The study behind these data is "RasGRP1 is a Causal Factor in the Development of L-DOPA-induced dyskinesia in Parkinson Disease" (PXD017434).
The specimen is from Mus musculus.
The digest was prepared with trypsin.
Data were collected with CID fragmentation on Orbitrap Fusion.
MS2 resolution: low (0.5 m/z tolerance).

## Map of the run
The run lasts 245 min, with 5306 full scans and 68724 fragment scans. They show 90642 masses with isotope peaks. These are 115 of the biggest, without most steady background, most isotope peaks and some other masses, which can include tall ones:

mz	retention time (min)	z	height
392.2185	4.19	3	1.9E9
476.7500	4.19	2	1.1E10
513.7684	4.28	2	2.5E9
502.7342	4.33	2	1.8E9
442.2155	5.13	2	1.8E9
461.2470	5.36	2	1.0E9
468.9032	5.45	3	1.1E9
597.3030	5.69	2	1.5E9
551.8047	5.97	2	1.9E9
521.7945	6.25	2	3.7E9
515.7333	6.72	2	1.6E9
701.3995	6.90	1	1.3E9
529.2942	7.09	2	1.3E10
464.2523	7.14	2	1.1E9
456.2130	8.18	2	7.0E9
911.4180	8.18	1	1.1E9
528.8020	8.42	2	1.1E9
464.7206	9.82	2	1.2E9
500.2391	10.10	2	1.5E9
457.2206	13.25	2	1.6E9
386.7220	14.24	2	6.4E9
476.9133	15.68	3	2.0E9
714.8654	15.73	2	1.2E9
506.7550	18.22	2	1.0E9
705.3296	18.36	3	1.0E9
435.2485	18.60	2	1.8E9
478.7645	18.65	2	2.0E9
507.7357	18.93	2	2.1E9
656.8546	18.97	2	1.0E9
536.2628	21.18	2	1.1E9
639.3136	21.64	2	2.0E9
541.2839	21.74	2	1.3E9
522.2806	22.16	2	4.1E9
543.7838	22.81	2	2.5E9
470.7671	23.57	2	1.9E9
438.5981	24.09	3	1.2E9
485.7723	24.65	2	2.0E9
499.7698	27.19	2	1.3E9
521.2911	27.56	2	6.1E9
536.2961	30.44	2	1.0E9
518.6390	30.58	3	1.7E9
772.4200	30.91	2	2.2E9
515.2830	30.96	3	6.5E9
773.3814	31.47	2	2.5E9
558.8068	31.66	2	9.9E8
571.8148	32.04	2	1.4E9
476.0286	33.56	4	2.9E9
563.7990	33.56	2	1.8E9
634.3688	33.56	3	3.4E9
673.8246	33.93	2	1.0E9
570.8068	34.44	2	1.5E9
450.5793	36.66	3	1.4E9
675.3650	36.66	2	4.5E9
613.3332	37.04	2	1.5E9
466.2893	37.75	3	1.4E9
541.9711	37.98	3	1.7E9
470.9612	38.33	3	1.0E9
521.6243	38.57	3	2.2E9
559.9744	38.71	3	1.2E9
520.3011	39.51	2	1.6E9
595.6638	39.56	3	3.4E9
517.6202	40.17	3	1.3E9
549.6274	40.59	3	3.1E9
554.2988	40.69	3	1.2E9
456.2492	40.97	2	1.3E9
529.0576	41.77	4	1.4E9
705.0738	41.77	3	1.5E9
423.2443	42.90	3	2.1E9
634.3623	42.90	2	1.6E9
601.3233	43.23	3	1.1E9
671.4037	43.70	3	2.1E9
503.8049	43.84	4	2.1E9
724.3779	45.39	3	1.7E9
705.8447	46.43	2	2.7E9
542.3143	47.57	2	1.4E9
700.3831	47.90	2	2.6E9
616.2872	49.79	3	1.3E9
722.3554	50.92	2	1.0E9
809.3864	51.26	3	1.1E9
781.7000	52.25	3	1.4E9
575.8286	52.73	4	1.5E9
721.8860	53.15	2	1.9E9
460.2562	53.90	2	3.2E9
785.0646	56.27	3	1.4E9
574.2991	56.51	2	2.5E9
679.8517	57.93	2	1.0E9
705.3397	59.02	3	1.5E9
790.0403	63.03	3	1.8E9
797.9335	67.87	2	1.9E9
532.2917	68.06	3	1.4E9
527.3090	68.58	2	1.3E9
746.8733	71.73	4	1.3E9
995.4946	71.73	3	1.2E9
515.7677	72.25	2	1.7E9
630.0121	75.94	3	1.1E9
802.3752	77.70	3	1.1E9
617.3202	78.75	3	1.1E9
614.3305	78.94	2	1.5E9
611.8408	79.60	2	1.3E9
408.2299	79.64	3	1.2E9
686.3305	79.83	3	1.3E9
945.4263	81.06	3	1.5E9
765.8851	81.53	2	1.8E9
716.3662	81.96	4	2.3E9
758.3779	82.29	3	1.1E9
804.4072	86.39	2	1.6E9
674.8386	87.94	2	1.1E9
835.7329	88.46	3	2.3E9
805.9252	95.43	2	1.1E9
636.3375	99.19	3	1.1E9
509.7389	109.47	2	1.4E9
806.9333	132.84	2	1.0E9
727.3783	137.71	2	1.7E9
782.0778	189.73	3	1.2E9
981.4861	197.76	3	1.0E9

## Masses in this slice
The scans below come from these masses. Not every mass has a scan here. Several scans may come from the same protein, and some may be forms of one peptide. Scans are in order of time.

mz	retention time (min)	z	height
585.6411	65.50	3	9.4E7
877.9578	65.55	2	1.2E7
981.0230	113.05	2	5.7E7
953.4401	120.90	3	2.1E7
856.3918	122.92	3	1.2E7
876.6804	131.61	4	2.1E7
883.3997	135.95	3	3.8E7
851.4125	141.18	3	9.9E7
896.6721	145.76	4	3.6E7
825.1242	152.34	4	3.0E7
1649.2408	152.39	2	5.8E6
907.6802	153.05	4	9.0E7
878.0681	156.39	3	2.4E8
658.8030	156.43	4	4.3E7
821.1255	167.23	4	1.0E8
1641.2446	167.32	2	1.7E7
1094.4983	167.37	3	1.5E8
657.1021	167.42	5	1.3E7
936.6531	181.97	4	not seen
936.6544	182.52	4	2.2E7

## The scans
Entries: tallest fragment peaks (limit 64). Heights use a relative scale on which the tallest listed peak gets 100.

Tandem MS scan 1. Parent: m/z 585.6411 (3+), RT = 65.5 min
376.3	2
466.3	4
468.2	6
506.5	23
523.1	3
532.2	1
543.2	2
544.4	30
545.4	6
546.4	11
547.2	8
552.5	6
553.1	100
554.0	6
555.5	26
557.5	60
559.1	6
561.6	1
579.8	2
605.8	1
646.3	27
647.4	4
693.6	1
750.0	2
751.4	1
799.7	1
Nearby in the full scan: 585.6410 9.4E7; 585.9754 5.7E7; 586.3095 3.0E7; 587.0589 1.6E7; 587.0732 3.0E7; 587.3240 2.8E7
Best match: (tmt)-DVSDERLS(ph)PAK(tmt) - 99%
Protein: Microtubule-associated protein 1B (Map1b, P14873)
Peak annotations:
* 376.3 = y1+
* 466.3 = b6++
* 506.5 = y7-H3PO4++
* 523.1 = b7++
* 544.4 = y3+
* 545.4 = y3+ 13C
* 546.4 = y7-H2O++
* 553.1 = prec-H3PO4+++
* 555.5 = y7++
* 557.5 = b8-H3PO4++
* 646.3 = b4+
* 647.4 = b4+ 13C

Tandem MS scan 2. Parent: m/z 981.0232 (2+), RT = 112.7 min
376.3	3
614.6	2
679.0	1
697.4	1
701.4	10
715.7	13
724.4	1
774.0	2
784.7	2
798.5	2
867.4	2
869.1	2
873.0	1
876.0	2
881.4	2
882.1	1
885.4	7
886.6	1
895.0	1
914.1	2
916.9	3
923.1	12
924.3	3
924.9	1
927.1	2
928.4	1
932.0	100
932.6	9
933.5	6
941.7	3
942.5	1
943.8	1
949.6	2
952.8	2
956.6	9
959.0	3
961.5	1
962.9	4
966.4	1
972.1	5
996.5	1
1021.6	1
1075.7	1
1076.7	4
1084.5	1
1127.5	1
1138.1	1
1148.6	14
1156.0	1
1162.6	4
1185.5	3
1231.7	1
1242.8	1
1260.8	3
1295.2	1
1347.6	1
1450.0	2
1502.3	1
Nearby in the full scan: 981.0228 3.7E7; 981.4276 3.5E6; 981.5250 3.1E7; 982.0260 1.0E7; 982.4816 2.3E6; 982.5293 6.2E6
Best match: (tmt)-SPSLSPSPPS(ph)PIEK(tmt) - 99%
Protein: Microtubule-associated protein 1B (Map1b, P14873)
Peak annotations:
* 376.3 = y1+
* 614.6 = b4+
* 701.4 = b5+
* 715.7 = y4+
* 774.0 = y13-H3PO4++
* 798.5 = b6+
* 867.4 = b7-H2O+
* 885.4 = b7+
* 886.6 = b7+ 13C
* 932.0 = prec-H3PO4++
* 972.1 = prec-H2O++
* 1076.7 = y7+
* 1148.6 = b10-H3PO4+
* 1162.6 = y9-H3PO4+
* 1260.8 = y9+
* 1450.0 = y12-H3PO4+

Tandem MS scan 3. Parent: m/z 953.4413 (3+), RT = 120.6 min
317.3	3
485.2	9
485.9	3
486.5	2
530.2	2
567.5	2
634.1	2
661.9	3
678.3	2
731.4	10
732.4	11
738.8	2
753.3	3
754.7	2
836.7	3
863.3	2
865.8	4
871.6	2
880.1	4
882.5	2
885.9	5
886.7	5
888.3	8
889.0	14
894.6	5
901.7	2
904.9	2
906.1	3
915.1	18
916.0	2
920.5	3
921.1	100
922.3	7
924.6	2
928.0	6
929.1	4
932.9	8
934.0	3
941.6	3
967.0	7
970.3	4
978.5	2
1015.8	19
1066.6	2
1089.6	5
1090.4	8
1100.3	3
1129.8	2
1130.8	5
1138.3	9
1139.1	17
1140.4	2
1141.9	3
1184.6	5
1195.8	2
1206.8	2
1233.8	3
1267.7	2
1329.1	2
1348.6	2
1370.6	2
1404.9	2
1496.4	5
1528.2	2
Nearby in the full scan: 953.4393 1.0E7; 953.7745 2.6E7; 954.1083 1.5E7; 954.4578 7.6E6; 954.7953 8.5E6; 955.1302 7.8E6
Best match: (tmt)-SVS(ph)PGVTQAVVEEHC(cam)AS(ph)PEEK(tmt) - 75% or (tmt)-S(ph)VSPGVTQAVVEEHC(cam)AS(ph)PEEK(tmt) - 5%
The fragments leave the site open.
Protein: Microtubule-associated protein 1B (Map1b, P14873)
Peak annotations, taking the likeliest candidate:
* 317.3 = b1+
* 485.2 = b3-H3PO4+ or y6++
* 731.4 = y4+
* 732.4 = b12++
* 871.6 = y6-H3PO4+
* 921.1 = prec-H3PO4+++
* 1015.8 = b17-H3PO4++
* 1089.6 = y18-H3PO4++
* 1090.4 = y17++
* 1138.3 = y18++

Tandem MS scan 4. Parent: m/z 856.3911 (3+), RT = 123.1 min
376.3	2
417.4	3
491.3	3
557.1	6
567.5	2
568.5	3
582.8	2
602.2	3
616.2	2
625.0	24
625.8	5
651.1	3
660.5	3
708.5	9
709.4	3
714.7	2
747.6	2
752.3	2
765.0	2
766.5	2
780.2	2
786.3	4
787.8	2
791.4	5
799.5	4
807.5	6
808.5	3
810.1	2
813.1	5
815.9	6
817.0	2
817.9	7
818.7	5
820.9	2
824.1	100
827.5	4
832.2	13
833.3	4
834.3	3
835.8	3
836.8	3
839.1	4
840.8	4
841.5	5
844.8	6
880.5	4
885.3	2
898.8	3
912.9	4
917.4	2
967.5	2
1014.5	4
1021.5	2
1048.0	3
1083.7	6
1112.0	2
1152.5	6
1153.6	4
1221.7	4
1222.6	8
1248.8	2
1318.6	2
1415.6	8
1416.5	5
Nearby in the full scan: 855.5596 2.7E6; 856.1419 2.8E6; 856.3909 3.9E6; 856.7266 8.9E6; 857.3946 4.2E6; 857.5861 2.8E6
Best match: (tmt)-DYNASASTIS(ph)PPSSMEEDK(tmt) - 90%
Protein: Microtubule-associated protein 1B (Map1b, P14873)
Peak annotations:
* 376.3 = y1+
* 491.3 = y2+
* 602.2 = y3-H2O+
* 625.0 = y9++
* 708.5 = y10++ or b12-H3PO4++
* 766.5 = y12-H3PO4++
* 824.1 = prec-H3PO4+++
* 880.5 = y5+
* 967.5 = y6+
* 1112.0 = y18++
* 1152.5 = b9+
* 1153.6 = b9+ 13C
* 1221.7 = b10-H3PO4+
* 1318.6 = b11-H3PO4+
* 1415.6 = y10+ or b12-H3PO4+

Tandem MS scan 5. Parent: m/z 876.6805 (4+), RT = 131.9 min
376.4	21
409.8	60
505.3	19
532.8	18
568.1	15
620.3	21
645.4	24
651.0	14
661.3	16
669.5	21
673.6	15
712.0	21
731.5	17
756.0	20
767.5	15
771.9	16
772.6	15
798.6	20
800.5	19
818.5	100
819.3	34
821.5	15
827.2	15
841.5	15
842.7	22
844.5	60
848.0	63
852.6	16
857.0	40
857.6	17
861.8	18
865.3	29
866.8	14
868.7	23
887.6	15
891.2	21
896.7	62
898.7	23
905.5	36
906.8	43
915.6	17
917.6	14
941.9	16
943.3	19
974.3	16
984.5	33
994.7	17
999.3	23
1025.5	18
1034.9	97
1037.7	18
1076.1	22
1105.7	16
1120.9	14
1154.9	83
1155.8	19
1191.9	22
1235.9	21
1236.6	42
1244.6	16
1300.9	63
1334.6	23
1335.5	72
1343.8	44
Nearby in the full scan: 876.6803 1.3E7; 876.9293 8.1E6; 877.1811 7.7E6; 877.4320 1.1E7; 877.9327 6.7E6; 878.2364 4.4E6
Best match: (tmt)-TLEVVS(ph)PSQSVTGSAGHTPYYQSPTDEK(tmt) - 60%
Protein: Microtubule-associated protein 1B (Map1b, P14873), if the peptide is right
Peak annotations:
* 376.4 = y1+
* 409.8 = y5++
* 505.3 = y2+
* 620.3 = y3+
* 800.5 = y5-H2O+
* 818.5 = y5+
* 841.5 = b14++
* 848.0 = y12++
* 852.6 = prec-H3PO4++++
* 896.7 = b16-H2O++
* 905.5 = y6+
* 974.3 = b17++
* 984.5 = y16++
* 1034.9 = y17++
* 1105.7 = b20-H3PO4++
* 1154.9 = b20++
* 1191.9 = y20++
* 1235.9 = b21++
* 1343.8 = b23++

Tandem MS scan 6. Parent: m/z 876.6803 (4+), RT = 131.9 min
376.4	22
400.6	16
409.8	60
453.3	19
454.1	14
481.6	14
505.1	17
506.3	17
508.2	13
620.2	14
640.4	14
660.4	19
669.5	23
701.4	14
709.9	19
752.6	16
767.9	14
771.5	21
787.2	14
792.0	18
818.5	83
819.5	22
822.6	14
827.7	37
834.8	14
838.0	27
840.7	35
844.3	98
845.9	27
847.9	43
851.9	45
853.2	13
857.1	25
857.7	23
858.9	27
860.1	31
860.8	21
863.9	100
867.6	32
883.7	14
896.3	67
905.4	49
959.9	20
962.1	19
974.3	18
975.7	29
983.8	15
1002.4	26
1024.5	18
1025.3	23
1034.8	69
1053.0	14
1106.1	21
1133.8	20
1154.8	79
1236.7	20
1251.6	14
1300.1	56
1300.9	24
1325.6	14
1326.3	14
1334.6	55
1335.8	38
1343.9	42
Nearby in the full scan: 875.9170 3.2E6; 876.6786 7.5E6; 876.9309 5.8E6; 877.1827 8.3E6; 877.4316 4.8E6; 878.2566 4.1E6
Best match: (tmt)-TLEVVS(ph)PSQSVTGSAGHTPYYQSPTDEK(tmt) - 50% or (tmt)-TLEVVSPS(ph)QSVTGSAGHTPYYQSPTDEK(tmt) - 20% or (tmt)-TLEVVSPSQS(ph)VTGSAGHTPYYQSPTDEK(tmt) - 10%
The fragments leave the site open.
Protein: Microtubule-associated protein 1B (Map1b, P14873), if the peptide is right
Peak annotations, taking the likeliest candidate:
* 376.4 = y1+
* 409.8 = y5++
* 453.3 = y6++
* 620.2 = y3+
* 771.5 = b5+
* 818.5 = y5+
* 819.5 = y5+ 13C
* 847.9 = y12++
* 851.9 = prec-H3PO4++++
* 905.4 = y6+
* 974.3 = b17++
* 983.8 = y16++
* 1034.8 = y17++
* 1154.8 = b20++
* 1300.1 = b22++
* 1334.6 = b23-H2O++
* 1343.9 = b23++

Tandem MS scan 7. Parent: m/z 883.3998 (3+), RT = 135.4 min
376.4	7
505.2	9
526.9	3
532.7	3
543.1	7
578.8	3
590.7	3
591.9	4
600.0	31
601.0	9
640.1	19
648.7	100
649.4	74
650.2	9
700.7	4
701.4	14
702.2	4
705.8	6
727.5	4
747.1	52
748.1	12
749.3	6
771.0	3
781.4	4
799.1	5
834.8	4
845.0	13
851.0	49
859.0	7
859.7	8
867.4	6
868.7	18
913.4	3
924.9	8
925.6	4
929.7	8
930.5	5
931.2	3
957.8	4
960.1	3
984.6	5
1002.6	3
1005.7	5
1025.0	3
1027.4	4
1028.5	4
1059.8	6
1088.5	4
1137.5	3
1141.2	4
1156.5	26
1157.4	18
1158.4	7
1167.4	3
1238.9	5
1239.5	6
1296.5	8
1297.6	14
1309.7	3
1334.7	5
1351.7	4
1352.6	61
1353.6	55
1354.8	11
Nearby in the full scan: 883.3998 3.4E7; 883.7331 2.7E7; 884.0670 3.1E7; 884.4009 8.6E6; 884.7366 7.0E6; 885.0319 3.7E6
Best match: (tmt)-ASLS(ph)PM(ox)DEPVPDSES(ph)PVEK(tmt) - 65% or (tmt)-AS(ph)LSPM(ox)DEPVPDSES(ph)PVEK(tmt) - 30%
The fragments leave the site open.
Protein: Microtubule-associated protein 1B (Map1b, P14873)
Peak annotations, taking the likeliest candidate:
* 376.4 = y1+
* 505.2 = y2+
* 600.0 = y9-H3PO4++
* 640.1 = y9-H2O++ or y9-NH3++
* 648.7 = y9++
* 701.4 = y4+
* 747.1 = y11++
* 851.0 = prec-H3PO4+++
* 868.7 = y13++
* 925.6 = b15-H3PO4++
* 1027.4 = b7+
* 1156.5 = b8+
* 1157.4 = b8+ 13C
* 1296.5 = y9+
* 1351.7 = b11-H3PO4+
* 1352.6 = b10+
* 1353.6 = b10+ 13C

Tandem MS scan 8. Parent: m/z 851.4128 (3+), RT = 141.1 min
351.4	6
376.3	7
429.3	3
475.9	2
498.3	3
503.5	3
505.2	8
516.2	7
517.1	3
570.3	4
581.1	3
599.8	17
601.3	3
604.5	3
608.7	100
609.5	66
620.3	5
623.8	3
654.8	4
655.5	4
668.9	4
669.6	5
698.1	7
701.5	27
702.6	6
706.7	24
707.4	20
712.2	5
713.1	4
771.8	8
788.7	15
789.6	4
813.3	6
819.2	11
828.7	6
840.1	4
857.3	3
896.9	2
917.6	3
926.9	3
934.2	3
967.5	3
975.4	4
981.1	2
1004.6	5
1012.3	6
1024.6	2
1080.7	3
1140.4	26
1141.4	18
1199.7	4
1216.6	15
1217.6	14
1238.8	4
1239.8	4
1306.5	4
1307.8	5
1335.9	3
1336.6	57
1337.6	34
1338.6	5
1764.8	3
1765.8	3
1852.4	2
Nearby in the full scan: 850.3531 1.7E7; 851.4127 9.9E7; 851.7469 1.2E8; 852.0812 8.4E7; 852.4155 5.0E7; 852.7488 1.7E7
Best match: (tmt)-ASLS(ph)PMDEPVPDSESPVEK(tmt) - 80% or (tmt)-AS(ph)LSPMDEPVPDSESPVEK(tmt) - 20%
The fragments leave the site open.
Protein: Microtubule-associated protein 1B (Map1b, P14873)
Peak annotations, taking the likeliest candidate:
* 351.4 = y4++
* 376.3 = y1+
* 505.2 = y2+
* 599.8 = y9-H2O++
* 604.5 = y3+
* 608.7 = y9++
* 701.5 = y4+
* 702.6 = y4+ 13C
* 706.7 = y11++
* 788.7 = y5+
* 789.6 = y5+ 13C
* 819.2 = prec-H3PO4+++
* 1004.6 = y7+
* 1024.6 = b17++
* 1140.4 = b8+
* 1141.4 = b8+ 13C
* 1216.6 = y9+
* 1217.6 = y9+ 13C
* 1336.6 = b10+
* 1337.6 = b10+ 13C
* 1764.8 = b14+
* 1765.8 = b14+ 13C

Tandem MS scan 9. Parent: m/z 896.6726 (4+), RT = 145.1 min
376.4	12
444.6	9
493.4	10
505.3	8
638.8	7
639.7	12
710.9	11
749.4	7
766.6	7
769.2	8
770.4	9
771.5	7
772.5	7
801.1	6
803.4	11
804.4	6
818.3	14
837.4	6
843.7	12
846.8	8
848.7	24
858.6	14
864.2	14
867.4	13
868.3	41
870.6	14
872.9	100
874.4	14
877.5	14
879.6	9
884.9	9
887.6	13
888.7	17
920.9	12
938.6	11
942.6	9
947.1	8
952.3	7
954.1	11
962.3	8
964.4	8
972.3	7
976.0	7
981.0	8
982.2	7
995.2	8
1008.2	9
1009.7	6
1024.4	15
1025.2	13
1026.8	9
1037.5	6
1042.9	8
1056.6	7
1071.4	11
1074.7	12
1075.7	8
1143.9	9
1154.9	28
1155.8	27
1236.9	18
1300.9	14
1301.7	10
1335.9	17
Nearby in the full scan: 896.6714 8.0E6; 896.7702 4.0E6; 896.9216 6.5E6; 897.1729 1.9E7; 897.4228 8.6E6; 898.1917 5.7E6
Best match: (tmt)-TLEVVSPSQSVTGSAGHT(ph)PYYQS(ph)PTDEK(tmt) - 20% or (tmt)-TLEVVS(ph)PSQSVTGSAGHTPYYQS(ph)PTDEK(tmt) - 15% or (tmt)-TLEVVSPSQS(ph)VTGSAGHTPYYQS(ph)PTDEK(tmt) - 15% or (tmt)-TLEVVSPSQSVTGS(ph)AGHTPYYQS(ph)PTDEK(tmt) - 15%
The fragments leave the site open.
Protein: Microtubule-associated protein 1B (Map1b, P14873), if the peptide is right
Peak annotations, taking the likeliest candidate:
* 376.4 = y1+
* 493.4 = y6++
* 505.3 = y2+
* 769.2 = y10++
* 818.3 = y5+
* 837.4 = b15++
* 858.6 = b6+
* 887.6 = y6-H3PO4+
* 1024.4 = b19-H3PO4++ or b18++
* 1154.9 = b20++

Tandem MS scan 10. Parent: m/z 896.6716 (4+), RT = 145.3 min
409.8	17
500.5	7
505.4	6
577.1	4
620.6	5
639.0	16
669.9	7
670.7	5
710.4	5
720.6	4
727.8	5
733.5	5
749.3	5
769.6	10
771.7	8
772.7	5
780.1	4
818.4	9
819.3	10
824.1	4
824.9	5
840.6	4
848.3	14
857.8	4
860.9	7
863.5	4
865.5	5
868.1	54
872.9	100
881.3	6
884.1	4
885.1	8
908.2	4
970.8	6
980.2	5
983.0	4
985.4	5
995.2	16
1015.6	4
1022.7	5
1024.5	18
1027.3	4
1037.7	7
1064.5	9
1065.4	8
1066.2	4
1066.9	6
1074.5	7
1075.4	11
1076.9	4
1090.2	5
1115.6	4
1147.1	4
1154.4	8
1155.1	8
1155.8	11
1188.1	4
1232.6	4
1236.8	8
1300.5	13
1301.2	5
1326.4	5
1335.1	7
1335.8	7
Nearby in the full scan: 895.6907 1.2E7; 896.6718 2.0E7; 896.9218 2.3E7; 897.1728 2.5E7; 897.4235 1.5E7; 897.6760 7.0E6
Best match: (tmt)-TLEVVS(ph)PSQSVTGSAGHTPYYQS(ph)PTDEK(tmt) - 75% or (tmt)-TLEVVSPS(ph)QSVTGSAGHTPYYQS(ph)PTDEK(tmt) - 5%
The fragments leave the site open.
Protein: Microtubule-associated protein 1B (Map1b, P14873)
Peak annotations, taking the likeliest candidate:
* 409.8 = y5++
* 505.4 = y2+
* 639.0 = y8++
* 771.7 = b5+
* 818.4 = y5+
* 819.3 = y11++
* 840.6 = b6-H3PO4+
* 868.1 = b15-H2O++
* 985.4 = y6+
* 995.2 = y15++
* 1074.5 = y17++
* 1075.4 = y18-H3PO4++
* 1154.4 = b20++
* 1232.6 = b9-H2O+
* 1300.5 = b22++

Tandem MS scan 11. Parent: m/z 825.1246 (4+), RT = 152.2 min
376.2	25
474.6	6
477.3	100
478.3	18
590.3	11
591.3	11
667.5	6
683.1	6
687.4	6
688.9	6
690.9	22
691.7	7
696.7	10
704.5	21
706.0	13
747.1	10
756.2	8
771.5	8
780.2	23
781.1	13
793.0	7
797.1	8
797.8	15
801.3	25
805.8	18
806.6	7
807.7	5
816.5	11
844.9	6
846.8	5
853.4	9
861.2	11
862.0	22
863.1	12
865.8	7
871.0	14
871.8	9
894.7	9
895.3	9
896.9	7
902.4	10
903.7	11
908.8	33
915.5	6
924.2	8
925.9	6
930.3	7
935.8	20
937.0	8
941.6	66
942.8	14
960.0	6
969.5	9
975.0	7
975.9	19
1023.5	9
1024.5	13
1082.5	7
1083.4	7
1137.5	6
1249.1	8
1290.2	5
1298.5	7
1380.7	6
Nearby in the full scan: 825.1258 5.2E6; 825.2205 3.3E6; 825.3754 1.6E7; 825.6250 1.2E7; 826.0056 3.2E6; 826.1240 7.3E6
Best match: (tmt)-DVM(ox)SDETNNEETES(ph)PSQEFVNITK(tmt) - 90%
Protein: Microtubule-associated protein 1B (Map1b, P14873)
Peak annotations:
* 376.2 = y1+
* 477.3 = y2+
* 478.3 = y2+ 13C
* 590.3 = y3+
* 687.4 = y4-NH3+
* 690.9 = b10++
* 704.5 = y4+
* 780.2 = y11++
* 805.8 = b12++
* 844.9 = y12++
* 895.3 = y13++
* 975.0 = y15-H3PO4++
* 1023.5 = b7+
* 1024.5 = y15++
* 1137.5 = b8+
* 1380.7 = b10+

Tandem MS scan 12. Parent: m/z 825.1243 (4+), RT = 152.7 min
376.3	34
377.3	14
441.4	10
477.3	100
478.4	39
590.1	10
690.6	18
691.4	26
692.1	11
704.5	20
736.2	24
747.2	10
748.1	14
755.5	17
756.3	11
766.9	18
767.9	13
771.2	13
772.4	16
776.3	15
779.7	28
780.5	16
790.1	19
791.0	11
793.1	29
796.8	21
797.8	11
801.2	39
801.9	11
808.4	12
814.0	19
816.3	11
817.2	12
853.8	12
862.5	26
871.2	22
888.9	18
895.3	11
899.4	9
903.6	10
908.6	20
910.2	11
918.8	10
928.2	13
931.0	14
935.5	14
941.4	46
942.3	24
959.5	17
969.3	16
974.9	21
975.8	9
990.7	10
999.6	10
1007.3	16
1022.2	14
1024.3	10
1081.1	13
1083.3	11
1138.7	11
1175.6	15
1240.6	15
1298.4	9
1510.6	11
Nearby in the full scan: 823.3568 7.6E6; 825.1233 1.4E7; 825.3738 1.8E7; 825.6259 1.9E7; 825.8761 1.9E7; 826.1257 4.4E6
Best match: (tmt)-DVM(ox)SDETNNEETES(ph)PSQEFVNITK(tmt) - 45% or (tmt)-DVM(ox)SDETNNEETESPS(ph)QEFVNITK(tmt) - 35% or (tmt)-DVM(ox)SDETNNEET(ph)ESPSQEFVNITK(tmt) - 10%
The fragments leave the site open.
Protein: Microtubule-associated protein 1B (Map1b, P14873)
Peak annotations, taking the likeliest candidate:
* 376.3 = y1+
* 477.3 = y2+
* 478.4 = y2+ 13C
* 704.5 = y4+
* 895.3 = y13++
* 959.5 = y14++
* 1024.3 = y15++
* 1081.1 = y16++

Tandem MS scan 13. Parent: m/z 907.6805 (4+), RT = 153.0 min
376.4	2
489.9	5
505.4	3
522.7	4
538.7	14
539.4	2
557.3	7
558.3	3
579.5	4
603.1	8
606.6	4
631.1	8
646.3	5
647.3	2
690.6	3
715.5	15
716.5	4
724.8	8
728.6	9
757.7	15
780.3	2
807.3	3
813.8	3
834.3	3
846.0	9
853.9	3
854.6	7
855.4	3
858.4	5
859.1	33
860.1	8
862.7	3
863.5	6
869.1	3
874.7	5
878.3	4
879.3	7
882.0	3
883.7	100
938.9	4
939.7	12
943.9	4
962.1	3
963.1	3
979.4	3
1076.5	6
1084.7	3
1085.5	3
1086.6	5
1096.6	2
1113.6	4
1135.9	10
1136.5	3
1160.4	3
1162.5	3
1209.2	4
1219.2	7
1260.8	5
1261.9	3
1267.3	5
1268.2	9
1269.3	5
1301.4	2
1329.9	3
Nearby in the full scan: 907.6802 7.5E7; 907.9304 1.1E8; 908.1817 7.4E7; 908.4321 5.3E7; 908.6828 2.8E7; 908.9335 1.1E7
Best match: (tmt)-DVSDERLS(ph)PAK(tmt)S(ph)PSLS(ph)PSPPS(ph)PIEK(tmt) - 25% or (tmt)-DVSDERLS(ph)PAK(tmt)SPS(ph)LS(ph)PSPPS(ph)PIEK(tmt) - 20% or (tmt)-DVSDERLS(ph)PAK(tmt)SPSLS(ph)PS(ph)PPS(ph)PIEK(tmt) - 20% or (tmt)-DVSDERLS(ph)PAK(tmt)S(ph)PS(ph)LSPSPPS(ph)PIEK(tmt) - 10%
The fragments leave the site open.
Protein: Microtubule-associated protein 1B (Map1b, P14873), if the peptide is right
Peak annotations, taking the likeliest candidate:
* 376.4 = y1+
* 505.4 = y2+
* 538.7 = y7++
* 557.3 = b8-H3PO4++
* 646.3 = b4+
* 647.3 = b4+ 13C
* 715.5 = y4+
* 716.5 = y4+ 13C
* 728.6 = b15-H2O+++
* 757.7 = b16-H3PO4+++
* 979.4 = y6+
* 1113.6 = b8-H3PO4+
* 1135.9 = b16-H3PO4++
* 1209.2 = y17++
* 1260.8 = y9+
* 1261.9 = y9+ 13C

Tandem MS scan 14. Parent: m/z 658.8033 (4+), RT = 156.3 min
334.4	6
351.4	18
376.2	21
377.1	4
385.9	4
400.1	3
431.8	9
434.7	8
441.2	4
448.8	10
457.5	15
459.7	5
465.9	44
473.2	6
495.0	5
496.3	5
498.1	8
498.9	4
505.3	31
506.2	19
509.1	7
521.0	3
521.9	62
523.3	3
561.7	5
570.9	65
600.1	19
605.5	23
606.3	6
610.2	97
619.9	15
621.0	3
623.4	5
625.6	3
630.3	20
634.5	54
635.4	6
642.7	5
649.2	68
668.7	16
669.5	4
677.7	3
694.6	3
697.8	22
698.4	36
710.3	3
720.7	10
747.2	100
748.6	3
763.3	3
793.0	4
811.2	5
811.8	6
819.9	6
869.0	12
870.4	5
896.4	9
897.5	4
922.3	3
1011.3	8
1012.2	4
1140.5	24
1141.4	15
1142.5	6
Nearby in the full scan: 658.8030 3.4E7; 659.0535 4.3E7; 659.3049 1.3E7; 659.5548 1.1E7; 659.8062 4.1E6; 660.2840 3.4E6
Best match: (tmt)-ASLS(ph)PMDEPVPDSES(ph)PVEK(tmt) - 75% or (tmt)-AS(ph)LSPMDEPVPDSES(ph)PVEK(tmt) - 20%
The fragments leave the site open.
Protein: Microtubule-associated protein 1B (Map1b, P14873)
Peak annotations, taking the likeliest candidate:
* 351.4 = y4++
* 376.2 = y1+
* 377.1 = y1+ 13C
* 385.9 = y5-H3PO4++
* 434.7 = y5++
* 448.8 = b6++
* 505.3 = y2+
* 600.1 = y9-H3PO4++ or y8++
* 610.2 = b9-H2O++
* 634.5 = prec-H3PO4++++
* 649.2 = y9++
* 668.7 = b10++ or b11-H3PO4++
* 698.4 = y10++
* 747.2 = y11++
* 819.9 = y13-H3PO4++
* 869.0 = y13++
* 896.4 = b6+
* 897.5 = b6+ 13C
* 1011.3 = b7+
* 1012.2 = b7+ 13C
* 1140.5 = b8+
* 1141.4 = b8+ 13C

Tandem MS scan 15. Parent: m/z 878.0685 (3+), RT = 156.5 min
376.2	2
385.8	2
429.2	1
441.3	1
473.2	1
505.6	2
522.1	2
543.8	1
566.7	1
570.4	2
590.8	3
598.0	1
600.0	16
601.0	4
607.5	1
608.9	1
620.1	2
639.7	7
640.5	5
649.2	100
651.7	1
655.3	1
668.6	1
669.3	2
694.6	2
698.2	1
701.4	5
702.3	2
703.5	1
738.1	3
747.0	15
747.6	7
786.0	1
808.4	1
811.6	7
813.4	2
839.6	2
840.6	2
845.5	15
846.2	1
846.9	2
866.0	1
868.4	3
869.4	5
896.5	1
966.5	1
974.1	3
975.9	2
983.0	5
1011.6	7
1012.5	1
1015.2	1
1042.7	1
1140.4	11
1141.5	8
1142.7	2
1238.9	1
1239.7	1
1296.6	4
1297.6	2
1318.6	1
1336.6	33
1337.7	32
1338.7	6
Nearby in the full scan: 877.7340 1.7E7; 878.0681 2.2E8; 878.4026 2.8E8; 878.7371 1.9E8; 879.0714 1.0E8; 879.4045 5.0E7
Best match: (tmt)-ASLS(ph)PMDEPVPDSES(ph)PVEK(tmt) - 80% or (tmt)-AS(ph)LSPMDEPVPDSES(ph)PVEK(tmt) - 20%
The fragments leave the site open.
Protein: Microtubule-associated protein 1B (Map1b, P14873)
Peak annotations, taking the likeliest candidate:
* 376.2 = y1+
* 385.8 = y5-H3PO4++
* 600.0 = y9-H3PO4++
* 639.7 = y9-H2O++
* 649.2 = y9++
* 701.4 = y4+
* 702.3 = y4+ 13C
* 738.1 = y11-H2O++
* 747.0 = y11++
* 811.6 = y12++
* 845.5 = prec-H3PO4+++
* 869.4 = y13++
* 974.1 = y15-H2O++
* 983.0 = y15++
* 1011.6 = b7+
* 1012.5 = b7+ 13C
* 1140.4 = b8+
* 1141.5 = b8+ 13C
* 1296.6 = y9+
* 1336.6 = b10+
* 1337.7 = b10+ 13C

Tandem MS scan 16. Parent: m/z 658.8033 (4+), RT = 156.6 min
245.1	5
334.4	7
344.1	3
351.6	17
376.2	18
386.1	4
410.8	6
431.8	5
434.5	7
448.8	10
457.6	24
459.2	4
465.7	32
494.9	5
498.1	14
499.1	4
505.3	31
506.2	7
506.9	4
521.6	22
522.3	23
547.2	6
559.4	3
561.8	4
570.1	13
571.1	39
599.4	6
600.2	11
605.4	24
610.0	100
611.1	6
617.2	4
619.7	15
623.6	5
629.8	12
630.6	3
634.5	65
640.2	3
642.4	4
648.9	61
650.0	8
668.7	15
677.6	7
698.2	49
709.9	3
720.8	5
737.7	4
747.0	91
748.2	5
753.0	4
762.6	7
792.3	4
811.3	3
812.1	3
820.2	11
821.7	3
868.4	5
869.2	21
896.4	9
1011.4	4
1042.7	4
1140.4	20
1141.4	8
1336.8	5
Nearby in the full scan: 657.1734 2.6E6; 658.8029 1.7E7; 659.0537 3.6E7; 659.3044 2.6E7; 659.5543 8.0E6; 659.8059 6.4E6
Best match: (tmt)-ASLS(ph)PMDEPVPDSES(ph)PVEK(tmt) - 65% or (tmt)-AS(ph)LSPMDEPVPDSES(ph)PVEK(tmt) - 30%
The fragments leave the site open.
Protein: Microtubule-associated protein 1B (Map1b, P14873)
Peak annotations, taking the likeliest candidate:
* 376.2 = y1+
* 448.8 = b6++
* 505.3 = y2+
* 506.2 = y2+ 13C
* 600.2 = y8++ or y9-H3PO4++
* 619.7 = b9++ or b10-H3PO4++
* 634.5 = prec-H3PO4++++
* 648.9 = y9++
* 668.7 = b10++ or b11-H3PO4++
* 698.2 = y10++
* 747.0 = y11++
* 811.3 = y12++
* 820.2 = y13-H3PO4++
* 868.4 = y5+
* 869.2 = y13++
* 896.4 = b6+
* 1011.4 = b7+
* 1140.4 = b8+
* 1141.4 = b8+ 13C

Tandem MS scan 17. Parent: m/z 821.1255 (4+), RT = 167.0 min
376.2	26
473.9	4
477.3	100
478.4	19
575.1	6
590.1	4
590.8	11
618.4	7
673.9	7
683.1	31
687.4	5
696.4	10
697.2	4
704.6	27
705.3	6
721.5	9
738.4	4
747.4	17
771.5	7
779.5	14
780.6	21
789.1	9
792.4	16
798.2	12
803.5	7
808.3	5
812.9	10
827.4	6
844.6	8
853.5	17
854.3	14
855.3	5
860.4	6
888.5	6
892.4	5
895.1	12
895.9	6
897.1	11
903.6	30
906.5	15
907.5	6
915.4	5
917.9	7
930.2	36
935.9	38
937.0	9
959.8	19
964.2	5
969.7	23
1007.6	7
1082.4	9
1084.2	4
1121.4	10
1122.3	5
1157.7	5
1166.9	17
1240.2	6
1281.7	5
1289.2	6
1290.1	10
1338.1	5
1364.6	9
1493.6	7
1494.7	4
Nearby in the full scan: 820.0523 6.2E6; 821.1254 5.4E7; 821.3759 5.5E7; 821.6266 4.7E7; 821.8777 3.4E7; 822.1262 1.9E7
Against scan 11, this peptide measures about 16.00 Da lighter. Shared peaks include scan 11's y1+, y2+, y4+, y12++ and y13++. Moved by the same mass, divided by the ion's charge: that scan's b7+ to 1007.6, b8+ to 1121.4, b10+ to 1364.6, b10++ to 683.1, b12++ to 798.2.
Best match: (tmt)-DVMSDETNNEETES(ph)PSQEFVNITK(tmt) - 85% or (tmt)-DVMSDETNNEET(ph)ESPSQEFVNITK(tmt) - 10%
The fragments leave the site open.
Protein: Microtubule-associated protein 1B (Map1b, P14873)
Peak annotations, taking the likeliest candidate:
* 376.2 = y1+
* 477.3 = y2+
* 478.4 = y2+ 13C
* 683.1 = b10++
* 696.4 = y10++
* 704.6 = y4+
* 747.4 = b11++
* 789.1 = b12-H2O++
* 798.2 = b12++
* 803.5 = y5+
* 844.6 = y12++
* 853.5 = b13-H2O++
* 888.5 = b6-H2O+
* 895.1 = y13++
* 897.1 = b14-H3PO4++
* 906.5 = b6+
* 907.5 = b6+ 13C
* 959.8 = y14++
* 1007.6 = b7+
* 1121.4 = b8+
* 1122.3 = b8+ 13C
* 1166.9 = b18++
* 1240.2 = b19++
* 1364.6 = b10+
* 1493.6 = b11+
* 1494.7 = b11+ 13C

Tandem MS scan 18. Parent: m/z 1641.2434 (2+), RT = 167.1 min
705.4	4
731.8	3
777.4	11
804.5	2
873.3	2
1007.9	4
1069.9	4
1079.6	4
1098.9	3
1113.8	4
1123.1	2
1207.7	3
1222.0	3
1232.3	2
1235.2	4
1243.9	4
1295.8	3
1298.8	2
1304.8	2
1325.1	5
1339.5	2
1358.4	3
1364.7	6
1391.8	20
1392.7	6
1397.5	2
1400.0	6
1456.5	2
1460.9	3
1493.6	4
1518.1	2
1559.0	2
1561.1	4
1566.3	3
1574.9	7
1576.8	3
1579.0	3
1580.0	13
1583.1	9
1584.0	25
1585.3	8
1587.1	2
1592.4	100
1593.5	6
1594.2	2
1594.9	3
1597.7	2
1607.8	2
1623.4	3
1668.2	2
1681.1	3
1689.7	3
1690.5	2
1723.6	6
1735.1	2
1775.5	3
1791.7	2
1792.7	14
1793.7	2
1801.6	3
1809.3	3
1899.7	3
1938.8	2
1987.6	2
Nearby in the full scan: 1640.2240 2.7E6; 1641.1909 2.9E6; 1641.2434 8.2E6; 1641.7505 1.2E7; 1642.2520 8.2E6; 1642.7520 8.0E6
Best match: (tmt)-DVMSDETNNEETES(ph)PSQEFVNITK(tmt) - 98%
Protein: Microtubule-associated protein 1B (Map1b, P14873)
Peak annotations:
* 777.4 = b5+
* 1079.6 = y7+
* 1207.7 = y8+
* 1364.7 = b10+
* 1391.8 = y10+
* 1392.7 = y10+ 13C
* 1460.9 = y11-H3PO4+
* 1493.6 = b11+
* 1592.4 = prec-H3PO4++
* 1723.6 = b13+
* 1792.7 = b14-H3PO4+
* 1793.7 = b14-H3PO4+ 13C
* 1899.7 = y14-H2O+
* 1987.6 = b15+

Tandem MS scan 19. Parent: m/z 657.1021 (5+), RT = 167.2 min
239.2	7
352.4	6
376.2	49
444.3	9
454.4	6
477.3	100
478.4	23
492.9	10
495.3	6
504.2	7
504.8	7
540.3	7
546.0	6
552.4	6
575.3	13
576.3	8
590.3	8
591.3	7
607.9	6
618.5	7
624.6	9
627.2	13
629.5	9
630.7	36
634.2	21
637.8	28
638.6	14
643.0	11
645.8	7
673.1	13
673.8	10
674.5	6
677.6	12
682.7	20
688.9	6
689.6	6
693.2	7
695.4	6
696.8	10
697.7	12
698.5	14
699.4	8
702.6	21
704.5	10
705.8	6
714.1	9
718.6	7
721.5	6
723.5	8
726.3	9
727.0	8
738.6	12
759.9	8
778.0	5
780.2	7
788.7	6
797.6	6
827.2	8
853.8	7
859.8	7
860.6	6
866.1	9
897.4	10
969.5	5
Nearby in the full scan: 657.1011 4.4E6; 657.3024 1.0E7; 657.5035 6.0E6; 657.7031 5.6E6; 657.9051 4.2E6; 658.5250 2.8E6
Best match: (tmt)-DVMSDETNNEETES(ph)PSQEFVNITK(tmt) - 35% or (tmt)-DVMS(ph)DETNNEETESPSQEFVNITK(tmt) - 35% or (tmt)-DVMSDET(ph)NNEETESPSQEFVNITK(tmt) - 10% or (tmt)-DVMSDETNNEETESPS(ph)QEFVNITK(tmt) - 5%
The fragments leave the site open.
Protein: Microtubule-associated protein 1B (Map1b, P14873)
Peak annotations, taking the likeliest candidate:
* 239.2 = y2++
* 376.2 = y1+
* 444.3 = b2+
* 477.3 = y2+
* 478.4 = y2+ 13C
* 540.3 = y7++
* 575.3 = b3+
* 590.3 = y3+
* 637.8 = prec-H3PO4^5
* 704.5 = y4+
* 897.4 = b14-H3PO4++

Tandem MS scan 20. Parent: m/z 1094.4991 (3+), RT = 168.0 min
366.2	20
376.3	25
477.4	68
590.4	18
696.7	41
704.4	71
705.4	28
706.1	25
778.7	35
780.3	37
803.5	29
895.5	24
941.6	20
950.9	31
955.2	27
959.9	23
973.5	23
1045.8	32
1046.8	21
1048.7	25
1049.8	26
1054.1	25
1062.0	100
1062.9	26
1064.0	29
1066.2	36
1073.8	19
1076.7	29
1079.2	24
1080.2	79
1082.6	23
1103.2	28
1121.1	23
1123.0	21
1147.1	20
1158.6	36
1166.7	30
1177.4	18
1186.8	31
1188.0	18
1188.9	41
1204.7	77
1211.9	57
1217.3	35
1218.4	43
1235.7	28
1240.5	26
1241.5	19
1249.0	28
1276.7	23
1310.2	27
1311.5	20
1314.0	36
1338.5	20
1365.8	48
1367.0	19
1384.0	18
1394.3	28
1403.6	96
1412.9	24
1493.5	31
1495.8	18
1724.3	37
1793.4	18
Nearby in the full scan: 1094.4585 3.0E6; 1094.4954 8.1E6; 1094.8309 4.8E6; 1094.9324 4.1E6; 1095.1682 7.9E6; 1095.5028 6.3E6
Same neutral mass as scan 17, in a different charge state. Recurring here: that scan's b11+, b18++, y1+, y2+, y4+, y5+, y10++ and y14++.
Best match: (tmt)-DVMSDETNNEETES(ph)PSQEFVNITK(tmt) - 80% or (tmt)-DVMSDETNNEET(ph)ESPSQEFVNITK(tmt) - 10% or (tmt)-DVMS(ph)DETNNEETESPSQEFVNITK(tmt) - 5%
The fragments leave the site open.
Protein: Microtubule-associated protein 1B (Map1b, P14873)
Peak annotations, taking the likeliest candidate:
* 376.3 = y1+
* 477.4 = y2+
* 590.4 = y3+
* 696.7 = y10++
* 704.4 = y4+
* 705.4 = y4+ 13C
* 803.5 = y5+
* 950.9 = y6+
* 959.9 = y14++
* 1062.0 = prec-H3PO4+++
* 1166.7 = b18++
* 1188.9 = y18++
* 1235.7 = b9+
* 1240.5 = b20-H3PO4++ or b19++
* 1276.7 = y9-H2O+
* 1394.3 = b22-H2O++
* 1493.5 = b11+

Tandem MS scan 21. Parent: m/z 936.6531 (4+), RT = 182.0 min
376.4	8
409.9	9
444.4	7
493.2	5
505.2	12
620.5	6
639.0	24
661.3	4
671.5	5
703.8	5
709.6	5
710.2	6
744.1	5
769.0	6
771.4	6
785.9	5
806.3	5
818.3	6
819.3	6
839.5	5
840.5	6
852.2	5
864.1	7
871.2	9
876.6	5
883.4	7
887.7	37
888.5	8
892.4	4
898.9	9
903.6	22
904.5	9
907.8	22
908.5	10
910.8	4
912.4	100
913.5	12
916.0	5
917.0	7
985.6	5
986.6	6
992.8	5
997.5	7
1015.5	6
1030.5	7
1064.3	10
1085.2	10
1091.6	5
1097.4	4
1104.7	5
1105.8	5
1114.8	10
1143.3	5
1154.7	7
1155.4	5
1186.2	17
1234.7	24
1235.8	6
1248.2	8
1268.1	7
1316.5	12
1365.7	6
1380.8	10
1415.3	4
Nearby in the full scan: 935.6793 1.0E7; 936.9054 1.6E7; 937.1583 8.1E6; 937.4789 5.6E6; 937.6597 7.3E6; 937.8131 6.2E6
Best match: (tmt)-TLEVVS(ph)PS(ph)QSVTGS(ph)AGHTPYYQS(ph)PTDEK(tmt) - 20% or (tmt)-TLEVVS(ph)PSQS(ph)VTGS(ph)AGHTPYYQS(ph)PTDEK(tmt) - 20% or (tmt)-TLEVVS(ph)PSQS(ph)VTGSAGHT(ph)PYYQS(ph)PTDEK(tmt) - 15% or (tmt)-TLEVVS(ph)PSQSVT(ph)GS(ph)AGHTPYYQS(ph)PTDEK(tmt) - 10%
The fragments leave the site open.
Protein: Microtubule-associated protein 1B (Map1b, P14873), if the peptide is right
Peak annotations, taking the likeliest candidate:
* 376.4 = y1+
* 409.9 = y5++
* 505.2 = y2+
* 620.5 = y3+
* 639.0 = y8++
* 671.5 = y9-H3PO4++
* 769.0 = y10++
* 771.4 = b5+
* 840.5 = b6-H3PO4+
* 887.7 = y12++ or y6-H3PO4+
* 907.8 = b15-H3PO4++
* 912.4 = prec-H3PO4++++
* 986.6 = y15-H3PO4++
* 1064.3 = y16++
* 1114.8 = y17++
* 1234.7 = b20++
* 1316.5 = b21++

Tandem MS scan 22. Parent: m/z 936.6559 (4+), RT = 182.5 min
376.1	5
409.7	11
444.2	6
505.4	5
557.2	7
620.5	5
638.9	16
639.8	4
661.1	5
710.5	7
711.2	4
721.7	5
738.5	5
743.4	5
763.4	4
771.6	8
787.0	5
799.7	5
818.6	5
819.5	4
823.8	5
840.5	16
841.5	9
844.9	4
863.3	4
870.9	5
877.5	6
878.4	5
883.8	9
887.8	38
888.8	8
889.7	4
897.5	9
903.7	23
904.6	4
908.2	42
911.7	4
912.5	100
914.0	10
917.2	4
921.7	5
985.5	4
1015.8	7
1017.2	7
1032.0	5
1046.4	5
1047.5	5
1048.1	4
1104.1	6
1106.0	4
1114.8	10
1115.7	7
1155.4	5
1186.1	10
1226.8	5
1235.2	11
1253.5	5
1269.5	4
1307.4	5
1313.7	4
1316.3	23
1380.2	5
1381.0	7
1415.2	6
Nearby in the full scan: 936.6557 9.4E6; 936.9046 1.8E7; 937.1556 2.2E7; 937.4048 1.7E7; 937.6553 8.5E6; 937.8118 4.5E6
Best match: (tmt)-TLEVVS(ph)PS(ph)QS(ph)VTGSAGHTPYYQS(ph)PTDEK(tmt) - 20% or (tmt)-TLEVVS(ph)PSQS(ph)VTGSAGHT(ph)PYYQS(ph)PTDEK(tmt) - 15% or (tmt)-TLEVVS(ph)PSQS(ph)VTGS(ph)AGHTPYYQS(ph)PTDEK(tmt) - 15% or (tmt)-TLEVVS(ph)PS(ph)QSVT(ph)GSAGHTPYYQS(ph)PTDEK(tmt) - 10%
The fragments leave the site open.
Protein: Microtubule-associated protein 1B (Map1b, P14873), if the peptide is right
Peak annotations, taking the likeliest candidate:
* 376.1 = y1+
* 409.7 = y5++
* 505.4 = y2+
* 620.5 = y3+
* 638.9 = y8++
* 771.6 = b5+
* 818.6 = y5+
* 840.5 = b6-H3PO4+
* 841.5 = b6-H3PO4+ 13C
* 887.8 = y12++
* 903.7 = y21+++ or y22-H3PO4+++
* 908.2 = b15-H3PO4++
* 912.5 = prec-H3PO4++++
* 1104.1 = b19-H3PO4++
* 1313.7 = b9-NH3+
* 1316.3 = b21++
* 1380.2 = b22++

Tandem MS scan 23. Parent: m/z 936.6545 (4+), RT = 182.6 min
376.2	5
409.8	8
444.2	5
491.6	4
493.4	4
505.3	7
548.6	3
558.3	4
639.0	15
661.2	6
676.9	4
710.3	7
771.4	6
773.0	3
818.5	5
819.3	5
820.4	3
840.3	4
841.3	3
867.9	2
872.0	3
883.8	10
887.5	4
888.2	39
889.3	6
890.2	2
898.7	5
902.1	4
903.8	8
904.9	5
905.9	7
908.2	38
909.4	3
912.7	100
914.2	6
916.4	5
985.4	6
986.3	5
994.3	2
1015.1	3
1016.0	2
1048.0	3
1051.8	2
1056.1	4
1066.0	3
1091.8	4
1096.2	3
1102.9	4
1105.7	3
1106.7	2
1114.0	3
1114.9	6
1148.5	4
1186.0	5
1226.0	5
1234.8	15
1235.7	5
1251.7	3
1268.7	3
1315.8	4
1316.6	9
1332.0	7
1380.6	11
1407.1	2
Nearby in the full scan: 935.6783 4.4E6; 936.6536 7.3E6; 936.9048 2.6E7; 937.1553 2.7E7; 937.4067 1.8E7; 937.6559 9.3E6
Best match: (tmt)-TLEVVS(ph)PSQS(ph)VTGS(ph)AGHTPYYQS(ph)PTDEK(tmt) - 40% or (tmt)-TLEVVS(ph)PSQS(ph)VT(ph)GSAGHTPYYQS(ph)PTDEK(tmt) - 20% or (tmt)-TLEVVS(ph)PSQSVT(ph)GS(ph)AGHTPYYQS(ph)PTDEK(tmt) - 10% or (tmt)-TLEVVSPS(ph)QS(ph)VTGS(ph)AGHTPYYQS(ph)PTDEK(tmt) - 10%
The fragments leave the site open.
Protein: Microtubule-associated protein 1B (Map1b, P14873), if the peptide is right
Peak annotations, taking the likeliest candidate:
* 376.2 = y1+
* 505.3 = y2+
* 639.0 = y8++
* 771.4 = b5+
* 818.5 = y5+
* 887.5 = y6-H3PO4+
* 888.2 = y12++
* 908.2 = b15-H3PO4++
* 1015.1 = y16-H3PO4++
* 1234.8 = b20++
* 1380.6 = b22++

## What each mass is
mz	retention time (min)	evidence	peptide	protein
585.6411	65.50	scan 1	(tmt)-DVSDERLS(ph)PAK(tmt)	Map1b
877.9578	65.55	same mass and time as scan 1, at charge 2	(tmt)-DVSDERLS(ph)PAK(tmt)	Map1b
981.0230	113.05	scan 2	(tmt)-SPSLSPSPPS(ph)PIEK(tmt)	Map1b
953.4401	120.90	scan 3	(tmt)-SVS(ph)PGVTQAVVEEHC(cam)AS(ph)PEEK(tmt) (site uncertain)	Map1b
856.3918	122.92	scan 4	(tmt)-DYNASASTIS(ph)PPSSMEEDK(tmt)	Map1b
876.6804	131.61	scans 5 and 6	(tmt)-TLEVVS(ph)PSQSVTGSAGHTPYYQSPTDEK(tmt) (uncertain)	Map1b, if the peptide is right
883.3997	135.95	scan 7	(tmt)-ASLS(ph)PM(ox)DEPVPDSES(ph)PVEK(tmt) (site uncertain)	Map1b
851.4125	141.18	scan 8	(tmt)-ASLS(ph)PMDEPVPDSESPVEK(tmt) (site uncertain)	Map1b
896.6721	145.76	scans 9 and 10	(tmt)-TLEVVS(ph)PSQSVTGSAGHTPYYQS(ph)PTDEK(tmt) (site uncertain)	Map1b
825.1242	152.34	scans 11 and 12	(tmt)-DVM(ox)SDETNNEETES(ph)PSQEFVNITK(tmt)	Map1b
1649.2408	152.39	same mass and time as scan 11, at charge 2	(tmt)-DVM(ox)SDETNNEETES(ph)PSQEFVNITK(tmt)	Map1b
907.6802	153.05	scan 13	(tmt)-DVSDERLS(ph)PAK(tmt)S(ph)PSLS(ph)PSPPS(ph)PIEK(tmt) (only a guess)	Map1b, if the peptide is right
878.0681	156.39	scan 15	(tmt)-ASLS(ph)PMDEPVPDSES(ph)PVEK(tmt) (site uncertain)	Map1b
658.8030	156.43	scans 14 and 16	(tmt)-ASLS(ph)PMDEPVPDSES(ph)PVEK(tmt) (site uncertain)	Map1b
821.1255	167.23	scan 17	(tmt)-DVMSDETNNEETES(ph)PSQEFVNITK(tmt) (site uncertain)	Map1b
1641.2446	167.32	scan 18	(tmt)-DVMSDETNNEETES(ph)PSQEFVNITK(tmt)	Map1b
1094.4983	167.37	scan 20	(tmt)-DVMSDETNNEETES(ph)PSQEFVNITK(tmt) (site uncertain)	Map1b
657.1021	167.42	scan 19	(tmt)-DVMSDETNNEETES(ph)PSQEFVNITK(tmt) (site uncertain)	Map1b
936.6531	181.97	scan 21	(tmt)-TLEVVS(ph)PS(ph)QSVTGS(ph)AGHTPYYQS(ph)PTDEK(tmt) (only a guess)	Map1b, if the peptide is right
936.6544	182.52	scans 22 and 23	(tmt)-TLEVVS(ph)PSQS(ph)VTGS(ph)AGHTPYYQS(ph)PTDEK(tmt) (only a guess)	Map1b, if the peptide is right

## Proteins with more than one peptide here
- Scans 1, 2, 3, 4, 7, 8, 10, 11, 12, 14, 15, 16, 17, 18, 19 and 20: 7 peptides of Microtubule-associated protein 1B (Map1b, P14873). These scans cover residues 1138-1161, 1195-1213, 1240-1264, 1291-1339 and 1370-1388 of its 2464 residues. Scans 5, 6, 9, 13, 21, 22 and 23 may belong here too.